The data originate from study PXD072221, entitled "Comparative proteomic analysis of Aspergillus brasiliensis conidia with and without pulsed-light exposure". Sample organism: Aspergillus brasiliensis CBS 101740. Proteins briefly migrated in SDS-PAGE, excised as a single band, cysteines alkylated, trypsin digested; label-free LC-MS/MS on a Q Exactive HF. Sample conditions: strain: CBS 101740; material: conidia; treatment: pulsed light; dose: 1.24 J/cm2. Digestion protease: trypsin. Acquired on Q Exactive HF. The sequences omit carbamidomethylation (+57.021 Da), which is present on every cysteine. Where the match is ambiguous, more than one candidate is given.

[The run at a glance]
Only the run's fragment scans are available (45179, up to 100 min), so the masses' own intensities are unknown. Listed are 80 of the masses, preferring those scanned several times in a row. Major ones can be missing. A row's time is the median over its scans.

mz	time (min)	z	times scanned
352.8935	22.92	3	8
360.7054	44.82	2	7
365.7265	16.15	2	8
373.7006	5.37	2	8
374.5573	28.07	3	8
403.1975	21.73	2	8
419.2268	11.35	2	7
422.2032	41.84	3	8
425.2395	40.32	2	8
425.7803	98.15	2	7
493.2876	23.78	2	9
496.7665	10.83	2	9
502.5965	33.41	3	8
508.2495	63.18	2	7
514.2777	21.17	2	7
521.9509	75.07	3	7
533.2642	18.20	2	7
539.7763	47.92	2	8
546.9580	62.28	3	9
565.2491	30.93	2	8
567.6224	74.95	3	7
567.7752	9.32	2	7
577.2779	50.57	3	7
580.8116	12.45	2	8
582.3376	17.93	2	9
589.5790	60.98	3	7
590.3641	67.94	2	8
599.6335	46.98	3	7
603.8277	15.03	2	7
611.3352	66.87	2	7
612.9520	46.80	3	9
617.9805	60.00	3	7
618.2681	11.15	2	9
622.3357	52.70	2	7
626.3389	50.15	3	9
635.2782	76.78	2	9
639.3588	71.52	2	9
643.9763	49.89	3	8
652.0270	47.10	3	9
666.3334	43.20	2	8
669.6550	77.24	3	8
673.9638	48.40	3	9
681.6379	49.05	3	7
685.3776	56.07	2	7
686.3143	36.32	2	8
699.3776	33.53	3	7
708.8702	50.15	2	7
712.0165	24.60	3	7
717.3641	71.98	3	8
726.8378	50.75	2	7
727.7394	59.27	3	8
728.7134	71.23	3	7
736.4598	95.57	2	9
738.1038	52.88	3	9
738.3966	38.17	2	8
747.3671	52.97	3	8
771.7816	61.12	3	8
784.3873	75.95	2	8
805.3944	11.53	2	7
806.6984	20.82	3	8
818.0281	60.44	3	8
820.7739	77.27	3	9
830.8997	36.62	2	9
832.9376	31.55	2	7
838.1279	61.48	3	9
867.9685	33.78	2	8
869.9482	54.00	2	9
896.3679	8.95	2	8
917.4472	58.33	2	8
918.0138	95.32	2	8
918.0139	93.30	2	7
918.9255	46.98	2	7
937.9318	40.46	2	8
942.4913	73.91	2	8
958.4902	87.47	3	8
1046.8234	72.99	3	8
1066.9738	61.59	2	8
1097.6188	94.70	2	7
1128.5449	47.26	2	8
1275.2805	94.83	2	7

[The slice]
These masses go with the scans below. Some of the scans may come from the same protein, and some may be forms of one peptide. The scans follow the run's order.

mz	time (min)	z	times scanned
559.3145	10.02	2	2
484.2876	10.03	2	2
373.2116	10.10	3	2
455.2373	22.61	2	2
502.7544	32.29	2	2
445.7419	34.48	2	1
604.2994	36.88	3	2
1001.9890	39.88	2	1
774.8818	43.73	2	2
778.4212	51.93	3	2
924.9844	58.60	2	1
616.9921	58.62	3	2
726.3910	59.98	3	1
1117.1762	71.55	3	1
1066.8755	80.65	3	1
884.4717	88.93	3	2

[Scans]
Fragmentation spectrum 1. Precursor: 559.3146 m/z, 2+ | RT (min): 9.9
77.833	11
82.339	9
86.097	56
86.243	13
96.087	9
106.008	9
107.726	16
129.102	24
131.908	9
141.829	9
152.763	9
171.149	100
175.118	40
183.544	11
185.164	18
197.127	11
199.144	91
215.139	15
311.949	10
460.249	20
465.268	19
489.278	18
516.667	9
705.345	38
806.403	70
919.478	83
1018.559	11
Ions assigned: immonium L/I = 86.097; a2 = 171.149; y1 = 175.118; internal-IT-H2O = 197.127; b2 = 199.144; internal-IT = 215.139; y8²⁺ = 460.249; y4 = 489.278; y6 = 705.345; y7 = 806.403; y8 = 919.478; y9 = 1018.559
Peptide call: VVITTDEGKR (confidence 99%)
Source protein: Acetyl-coenzyme A synthetase (ASPBRDRAFT_43884, A0A1L9UH34)

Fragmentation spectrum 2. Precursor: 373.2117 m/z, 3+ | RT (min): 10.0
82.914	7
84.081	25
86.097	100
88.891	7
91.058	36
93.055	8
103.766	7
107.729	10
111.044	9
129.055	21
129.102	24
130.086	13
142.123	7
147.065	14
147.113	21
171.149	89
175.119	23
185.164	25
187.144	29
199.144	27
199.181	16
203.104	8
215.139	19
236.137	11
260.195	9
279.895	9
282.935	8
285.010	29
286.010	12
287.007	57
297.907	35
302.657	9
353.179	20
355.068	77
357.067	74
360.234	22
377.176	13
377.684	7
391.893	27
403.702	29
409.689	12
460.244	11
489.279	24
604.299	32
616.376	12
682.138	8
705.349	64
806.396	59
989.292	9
Same neutral mass as scan 1, in a different charge state and at about the same time. Shared peaks include scan 1's b2, y1, y4, y6, y7 and y8²⁺.
Ions assigned: immonium K-NH3 = 84.081; immonium L/I = 86.097; a2 = 171.149; y1 = 175.119; internal-IT-CO = 187.144; b2 = 199.144; internal-TT = 203.104; internal-IT = 215.139; y4-H2O²⁺ = 236.137; y5²⁺ = 302.657; y6²⁺ = 353.179; y3 = 360.234; y7²⁺ = 403.702; y8²⁺ = 460.244; y4 = 489.279; y5 = 604.299; y6 = 705.349; y7 = 806.396
Peptide call: VVITTDEGKR (confidence 99%)
Source protein: Acetyl-coenzyme A synthetase (ASPBRDRAFT_43884, A0A1L9UH34)

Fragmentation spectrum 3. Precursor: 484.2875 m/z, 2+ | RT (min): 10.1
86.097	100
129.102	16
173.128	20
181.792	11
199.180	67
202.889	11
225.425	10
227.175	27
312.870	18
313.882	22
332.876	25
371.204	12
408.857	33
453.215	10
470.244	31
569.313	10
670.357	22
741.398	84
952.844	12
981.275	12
Ions assigned: immonium L/I = 86.097; a2 = 199.180; b2 = 227.175; y7²⁺ = 371.204; y4-NH3 = 453.215; y4 = 470.244; y5 = 569.313; y6 = 670.357; y7 = 741.398
Peptide call: IIATVHASR (confidence 99%)
Source protein: Acetyl-coenzyme A synthetase (ASPBRDRAFT_43884, A0A1L9UH34)

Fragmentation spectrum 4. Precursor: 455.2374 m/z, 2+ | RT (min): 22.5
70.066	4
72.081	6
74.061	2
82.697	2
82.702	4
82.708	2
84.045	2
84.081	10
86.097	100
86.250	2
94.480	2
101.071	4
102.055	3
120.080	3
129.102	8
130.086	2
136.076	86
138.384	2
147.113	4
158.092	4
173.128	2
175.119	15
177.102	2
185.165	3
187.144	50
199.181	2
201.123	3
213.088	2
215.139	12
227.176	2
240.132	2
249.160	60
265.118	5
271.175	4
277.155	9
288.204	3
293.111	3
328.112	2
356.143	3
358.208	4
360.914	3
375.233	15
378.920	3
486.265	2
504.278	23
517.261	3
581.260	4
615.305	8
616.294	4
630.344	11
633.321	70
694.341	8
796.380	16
Ions assigned: immonium E-H2O = 84.045; immonium L/I = 86.097; immonium E = 102.055; immonium Y = 136.076; y1-NH3 = 158.092; internal-SI-CO = 173.128; y1 = 175.119; internal-SI = 201.123; a2 = 249.160; internal-YE-CO = 265.118; y2-NH3 = 271.175; b2 = 277.155; y2 = 288.204; internal-YE = 293.111; y3-NH3 = 358.208; y3 = 375.233; y4-H2O = 486.265; y4 = 504.278; y5-H2O = 615.305; y5-NH3 = 616.294; y5 = 633.321; y6 = 796.380
Peptide call: LYEESIR (confidence 99%)
Source protein: Acetyl-coenzyme A synthetase (ASPBRDRAFT_43884, A0A1L9UH34)

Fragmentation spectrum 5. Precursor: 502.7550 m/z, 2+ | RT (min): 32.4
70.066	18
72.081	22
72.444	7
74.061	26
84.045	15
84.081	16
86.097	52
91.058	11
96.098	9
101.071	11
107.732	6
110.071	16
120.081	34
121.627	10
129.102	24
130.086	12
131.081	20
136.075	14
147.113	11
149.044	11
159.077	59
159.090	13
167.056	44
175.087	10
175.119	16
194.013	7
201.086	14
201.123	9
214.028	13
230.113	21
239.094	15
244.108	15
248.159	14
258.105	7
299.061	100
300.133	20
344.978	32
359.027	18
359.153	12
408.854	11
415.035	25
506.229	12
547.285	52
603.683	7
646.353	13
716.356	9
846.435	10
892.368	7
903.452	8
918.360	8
Ions assigned: immonium P = 70.066; immonium V = 72.081; a1 = 74.061; immonium E-H2O = 84.045; immonium K-NH3 = 84.081; y1-H2O = 129.102; y1-NH3 = 130.086; a2 = 131.081; y1 = 147.113; b2 = 159.077; immonium W = 159.090; b3 = 230.113; y2 = 248.159; internal-GAE = 258.105; b4 = 359.153; y4 = 547.285; y5 = 646.353; y7 = 846.435; y8 = 903.452
Peptide call: TGAEVPW(ox)TK (confidence 70%) or TGAEVP(ox)WTK (confidence 5%)
Source protein: Acetyl-coenzyme A synthetase (ASPBRDRAFT_43884, A0A1L9UH34), if the peptide is right

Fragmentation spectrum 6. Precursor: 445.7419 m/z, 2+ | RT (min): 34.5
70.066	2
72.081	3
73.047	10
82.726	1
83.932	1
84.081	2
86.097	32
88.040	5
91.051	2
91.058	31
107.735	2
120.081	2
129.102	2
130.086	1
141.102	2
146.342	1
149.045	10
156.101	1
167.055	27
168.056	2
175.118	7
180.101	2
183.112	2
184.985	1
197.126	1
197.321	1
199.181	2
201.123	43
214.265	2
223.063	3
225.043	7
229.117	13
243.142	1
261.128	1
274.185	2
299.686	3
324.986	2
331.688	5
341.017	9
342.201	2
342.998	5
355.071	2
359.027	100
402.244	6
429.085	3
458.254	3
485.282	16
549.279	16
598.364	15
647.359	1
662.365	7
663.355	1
Ions assigned: immonium V = 72.081; immonium L/I = 86.097; a1 = 88.040; y1 = 175.118; a2 = 201.123; b2 = 229.117; y2 = 274.185; y5-CH4SO²⁺ = 299.686; y5²⁺ = 331.688; b3 = 342.201; y3 = 402.244; y4-CH4SO = 485.282; y4 = 549.279; y5-CH4SO = 598.364; y5 = 662.365
Peptide call: DLIM(ox)QVR (confidence 99%)
Source protein: Acetyl-coenzyme A synthetase (ASPBRDRAFT_43884, A0A1L9UH34)

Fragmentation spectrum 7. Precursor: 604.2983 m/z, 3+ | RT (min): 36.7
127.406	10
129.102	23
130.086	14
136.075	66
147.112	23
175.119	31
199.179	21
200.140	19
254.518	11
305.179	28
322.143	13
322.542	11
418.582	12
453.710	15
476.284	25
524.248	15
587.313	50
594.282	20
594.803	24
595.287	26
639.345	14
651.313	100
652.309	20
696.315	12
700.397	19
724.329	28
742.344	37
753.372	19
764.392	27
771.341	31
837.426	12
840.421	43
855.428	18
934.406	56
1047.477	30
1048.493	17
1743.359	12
Ions assigned: a2 = 129.102; y1-NH3 = 130.086; immonium Y = 136.075; y1 = 147.112; y3 = 305.179; b6²⁺ = 322.143; b10²⁺ = 524.248; y7-CH4SO = 587.313; y6 = 594.282; y7 = 651.313; b7-H2O = 696.315; y8-CH4SO = 700.397; y8 = 764.392; b8 = 771.341; b9 = 934.406; b10 = 1047.477
Peptide call: GVM(ox)HTTAGYLLGAAM(ox)TGK (confidence 90%)
Source protein: Acetyl-coenzyme A synthetase (ASPBRDRAFT_43884, A0A1L9UH34)

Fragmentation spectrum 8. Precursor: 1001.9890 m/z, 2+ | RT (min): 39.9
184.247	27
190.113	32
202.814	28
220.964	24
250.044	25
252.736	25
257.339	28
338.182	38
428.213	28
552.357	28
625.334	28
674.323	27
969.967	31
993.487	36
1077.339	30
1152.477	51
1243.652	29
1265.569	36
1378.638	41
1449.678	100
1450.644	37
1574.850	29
Ions assigned: b6 = 625.334; y6 = 674.323; precursor-NH3²⁺ = 993.487; y10 = 1152.477; y11 = 1265.569; y12 = 1378.638; y13 = 1449.678
Peptide call: NPDKVAIIYEADEPSEGR (confidence 90%)
Source protein: Acetyl-coenzyme A synthetase (ASPBRDRAFT_43884, A0A1L9UH34)

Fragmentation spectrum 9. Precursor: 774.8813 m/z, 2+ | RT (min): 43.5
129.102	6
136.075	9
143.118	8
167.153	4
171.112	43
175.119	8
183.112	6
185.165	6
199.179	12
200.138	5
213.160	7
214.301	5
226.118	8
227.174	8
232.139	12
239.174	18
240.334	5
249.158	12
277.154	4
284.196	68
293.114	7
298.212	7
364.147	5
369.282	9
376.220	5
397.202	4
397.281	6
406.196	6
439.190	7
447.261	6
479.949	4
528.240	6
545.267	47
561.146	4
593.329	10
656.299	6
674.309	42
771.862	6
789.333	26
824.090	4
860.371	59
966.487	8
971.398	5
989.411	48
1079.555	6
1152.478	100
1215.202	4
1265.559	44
Relative to scan 8, the neutral mass is about 454.22 Da lighter. Recurring here: scan 8's y6, y10 and y11. Shifted by that mass: scan 8's b6 to 171.112 (b2 here).
Ions assigned: immonium Y = 136.075; a2 = 143.118; b2 = 171.112; y1 = 175.119; internal-II-CO = 199.179; internal-II = 227.174; y2 = 232.139; internal-IY-CO = 249.158; internal-IY = 277.154; b3 = 284.196; internal-YE = 293.114; internal-AII = 298.212; internal-YEA = 364.147; a4 = 369.282; b4 = 397.281; internal-IYE = 406.196; y5-NH3 = 528.240; y5 = 545.267; y6-H2O = 656.299; y6 = 674.309; y7 = 789.333; y8 = 860.371; y9-H2O = 971.398; y9 = 989.411; y10 = 1152.478; y11 = 1265.559
Peptide call: VAIIYEADEPSEGR (confidence 99%)
Source protein: Acetyl-coenzyme A synthetase (ASPBRDRAFT_43884, A0A1L9UH34)

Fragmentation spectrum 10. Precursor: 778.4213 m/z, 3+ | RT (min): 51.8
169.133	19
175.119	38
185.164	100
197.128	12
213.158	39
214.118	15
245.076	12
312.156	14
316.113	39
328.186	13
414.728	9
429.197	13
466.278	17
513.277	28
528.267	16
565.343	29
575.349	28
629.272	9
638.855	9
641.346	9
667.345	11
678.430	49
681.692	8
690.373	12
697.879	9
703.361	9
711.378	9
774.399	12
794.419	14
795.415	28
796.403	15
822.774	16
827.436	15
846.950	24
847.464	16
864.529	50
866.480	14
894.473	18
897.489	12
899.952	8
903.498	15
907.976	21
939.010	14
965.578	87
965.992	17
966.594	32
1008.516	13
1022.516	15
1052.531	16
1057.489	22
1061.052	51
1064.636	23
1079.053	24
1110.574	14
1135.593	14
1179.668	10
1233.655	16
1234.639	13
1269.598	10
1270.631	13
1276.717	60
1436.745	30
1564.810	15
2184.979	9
Ions assigned: y1 = 175.119; a2 = 185.164; b2 = 213.158; internal-DE = 245.076; internal-PDV = 312.156; internal-DEA = 316.113; b3 = 328.186; internal-DEAL = 429.197; y3 = 466.278; b5 = 528.267; y4 = 565.343; y11²⁺ = 638.855; b6 = 641.346; y5 = 678.430; y13-NH3²⁺ = 774.399; y14²⁺ = 846.950; y7 = 864.529; b8 = 897.489; y15²⁺ = 903.498; y16²⁺ = 939.010; y8 = 965.578; y18-NH3²⁺ = 1052.531; y18²⁺ = 1061.052; y9 = 1064.636; y19²⁺ = 1110.574; y10 = 1179.668; b11 = 1269.598; y11 = 1276.717; y12 = 1436.745; y13 = 1564.810
Peptide call: IVDEALKQCPDVTSVLVYKR (confidence 99%)
Source protein: Acetyl-coenzyme A synthetase (ASPBRDRAFT_43884, A0A1L9UH34)

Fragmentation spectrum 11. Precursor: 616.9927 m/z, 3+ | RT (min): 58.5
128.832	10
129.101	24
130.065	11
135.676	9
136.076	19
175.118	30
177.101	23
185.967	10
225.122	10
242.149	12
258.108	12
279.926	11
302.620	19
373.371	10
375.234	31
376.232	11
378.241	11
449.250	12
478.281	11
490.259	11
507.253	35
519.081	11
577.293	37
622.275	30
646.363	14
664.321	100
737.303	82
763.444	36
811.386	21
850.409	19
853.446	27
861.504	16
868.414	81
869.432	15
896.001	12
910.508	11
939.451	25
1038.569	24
Ions assigned: y1 = 175.118; b3 = 242.149; y3 = 375.234; y4 = 490.259; y5 = 577.293; b7-H2O = 646.363; y6 = 664.321; b8 = 763.444; y7 = 811.386; y8-H2O = 850.409; y8 = 868.414; b9 = 910.508; y9 = 939.451; b11 = 1038.569
Peptide call: IGAVHSVVFAGFSSDSLR (confidence 99%)
Source protein: Acetyl-coenzyme A synthetase (ASPBRDRAFT_43884, A0A1L9UH34)

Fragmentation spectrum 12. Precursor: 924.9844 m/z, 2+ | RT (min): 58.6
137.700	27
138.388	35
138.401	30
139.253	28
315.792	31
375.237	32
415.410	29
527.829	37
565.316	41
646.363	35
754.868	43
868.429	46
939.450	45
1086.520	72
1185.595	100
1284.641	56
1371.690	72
The same neutral mass as scan 11, in a different charge state and at about the same time. The peaks in common include that scan's y3, y8 and y9.
Ions assigned: y3 = 375.237; b6 = 565.316; b7-H2O = 646.363; y14²⁺ = 754.868; y8 = 868.429; y9 = 939.450; y10 = 1086.520; y11 = 1185.595; y12 = 1284.641; y13 = 1371.690
Peptide call: IGAVHSVVFAGFSSDSLR (confidence 90%)
Source protein: Acetyl-coenzyme A synthetase (ASPBRDRAFT_43884, A0A1L9UH34)

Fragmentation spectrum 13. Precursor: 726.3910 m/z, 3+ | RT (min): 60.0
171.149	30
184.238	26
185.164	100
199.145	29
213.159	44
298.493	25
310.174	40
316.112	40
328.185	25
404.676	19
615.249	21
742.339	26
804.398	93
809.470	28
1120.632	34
Relative to scan 10, this peptide measures about 156.09 Da lighter. Recurring here: that scan's b2 and b3. Moved by the same mass: that scan's y8 to 809.470 (y7 here), y11 to 1120.632 (y10 here).
Ions assigned: a2 = 185.164; b2 = 213.159; y2 = 310.174; internal-DEA = 316.112; b3 = 328.185; y7 = 809.470; y10 = 1120.632
Peptide call: IVDEALKQCPDVTSVLVYK (confidence 90%)
Source protein: Acetyl-coenzyme A synthetase (ASPBRDRAFT_43884, A0A1L9UH34)

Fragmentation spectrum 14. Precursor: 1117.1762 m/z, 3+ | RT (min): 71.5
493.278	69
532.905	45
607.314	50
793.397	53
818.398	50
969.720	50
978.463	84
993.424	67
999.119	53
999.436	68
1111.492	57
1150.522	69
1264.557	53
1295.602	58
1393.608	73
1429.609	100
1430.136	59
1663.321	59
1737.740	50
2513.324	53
Ions assigned: b4 = 493.278; y5 = 607.314; y6 = 793.397; y8 = 978.463; precursor-NH3³⁺ = 1111.492; y10 = 1150.522; y11 = 1264.557; y12 = 1393.608
Peptide call: ELLHFDQDFQTTHSGSLENGDNAWFVEGR (confidence 90%)
Source protein: Acetyl-coenzyme A synthetase (ASPBRDRAFT_43884, A0A1L9UH34)

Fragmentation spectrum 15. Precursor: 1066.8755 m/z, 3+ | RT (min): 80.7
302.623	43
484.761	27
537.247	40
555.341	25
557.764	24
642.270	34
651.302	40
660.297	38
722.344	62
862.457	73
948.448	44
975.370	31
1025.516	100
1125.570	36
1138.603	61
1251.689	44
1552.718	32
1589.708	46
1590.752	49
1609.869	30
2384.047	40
Ions assigned: internal-PVNSED = 642.270; b5 = 651.302; b6 = 722.344; y9 = 862.457; b8 = 948.448; y10 = 1025.516; y21²⁺ = 1125.570; y11 = 1138.603; y12 = 1251.689; b14 = 1589.708
Peptide call: YPNYLAPEPVNSEDPLFLLYTSGSTGKPK isolated at M+1 (confidence 90%)
Source protein: Acetyl-coenzyme A synthetase (ASPBRDRAFT_43884, A0A1L9UH34)

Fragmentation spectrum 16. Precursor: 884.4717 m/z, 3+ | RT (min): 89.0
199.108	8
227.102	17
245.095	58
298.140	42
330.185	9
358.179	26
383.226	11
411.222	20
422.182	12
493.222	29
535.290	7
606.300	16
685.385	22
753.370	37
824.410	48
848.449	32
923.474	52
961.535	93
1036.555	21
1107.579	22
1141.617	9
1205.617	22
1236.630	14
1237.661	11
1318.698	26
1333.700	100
Ions assigned: internal-PE-CO = 199.108; internal-PE = 227.102; internal-PM(ox) = 245.095; internal-PEA = 298.140; internal-LPM(ox) = 358.179; internal-IPEA = 411.222; y3 = 422.182; y4 = 493.222; y5 = 606.300; b7 = 685.385; y6 = 753.370; y7 = 824.410; b8 = 848.449; y8 = 923.474; b9 = 961.535; y9 = 1036.555; y10 = 1107.579; b11-CH4SO = 1141.617; b11 = 1205.617; y11 = 1236.630; b12 = 1318.698; y12 = 1333.700
Peptide call: KGDTVAIYLPM(ox)IPEAIVAFLACSR (confidence 99%)
Source protein: Acetyl-coenzyme A synthetase (ASPBRDRAFT_43884, A0A1L9UH34)

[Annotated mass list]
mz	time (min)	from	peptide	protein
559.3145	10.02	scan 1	VVITTDEGKR	Acetyl-coenzyme A synthetase (A0A1L9UH34)
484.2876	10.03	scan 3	IIATVHASR	Acetyl-coenzyme A synthetase (A0A1L9UH34)
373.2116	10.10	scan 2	VVITTDEGKR	Acetyl-coenzyme A synthetase (A0A1L9UH34)
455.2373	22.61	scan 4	LYEESIR	Acetyl-coenzyme A synthetase (A0A1L9UH34)
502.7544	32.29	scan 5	TGAEVPW(ox)TK (uncertain)	Acetyl-coenzyme A synthetase (A0A1L9UH34), if the peptide is right
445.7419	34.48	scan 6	DLIM(ox)QVR	Acetyl-coenzyme A synthetase (A0A1L9UH34)
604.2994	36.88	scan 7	GVM(ox)HTTAGYLLGAAM(ox)TGK	Acetyl-coenzyme A synthetase (A0A1L9UH34)
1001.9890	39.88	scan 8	NPDKVAIIYEADEPSEGR	Acetyl-coenzyme A synthetase (A0A1L9UH34)
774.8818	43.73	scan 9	VAIIYEADEPSEGR	Acetyl-coenzyme A synthetase (A0A1L9UH34)
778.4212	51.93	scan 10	IVDEALKQCPDVTSVLVYKR	Acetyl-coenzyme A synthetase (A0A1L9UH34)
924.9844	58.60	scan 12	IGAVHSVVFAGFSSDSLR	Acetyl-coenzyme A synthetase (A0A1L9UH34)
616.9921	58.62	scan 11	IGAVHSVVFAGFSSDSLR	Acetyl-coenzyme A synthetase (A0A1L9UH34)
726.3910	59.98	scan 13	IVDEALKQCPDVTSVLVYK	Acetyl-coenzyme A synthetase (A0A1L9UH34)
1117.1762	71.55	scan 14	ELLHFDQDFQTTHSGSLENGDNAWFVEGR	Acetyl-coenzyme A synthetase (A0A1L9UH34)
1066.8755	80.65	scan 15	YPNYLAPEPVNSEDPLFLLYTSGSTGKPK isolated at M+1	Acetyl-coenzyme A synthetase (A0A1L9UH34)
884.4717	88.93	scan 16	KGDTVAIYLPM(ox)IPEAIVAFLACSR	Acetyl-coenzyme A synthetase (A0A1L9UH34)

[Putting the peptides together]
- Scans 1, 2, 3, 4, 6, 7, 8, 9, 10, 11, 12, 13, 14, 15 and 16: 13 peptides of Acetyl-coenzyme A synthetase (ASPBRDRAFT_43884, A0A1L9UH34). These scans cover residues 48-54, 66-94, 109-126, 151-192, 202-211, 221-240, 262-308, 597-603 and 660-668 of its 670 residues. Scan 5 may belong here too.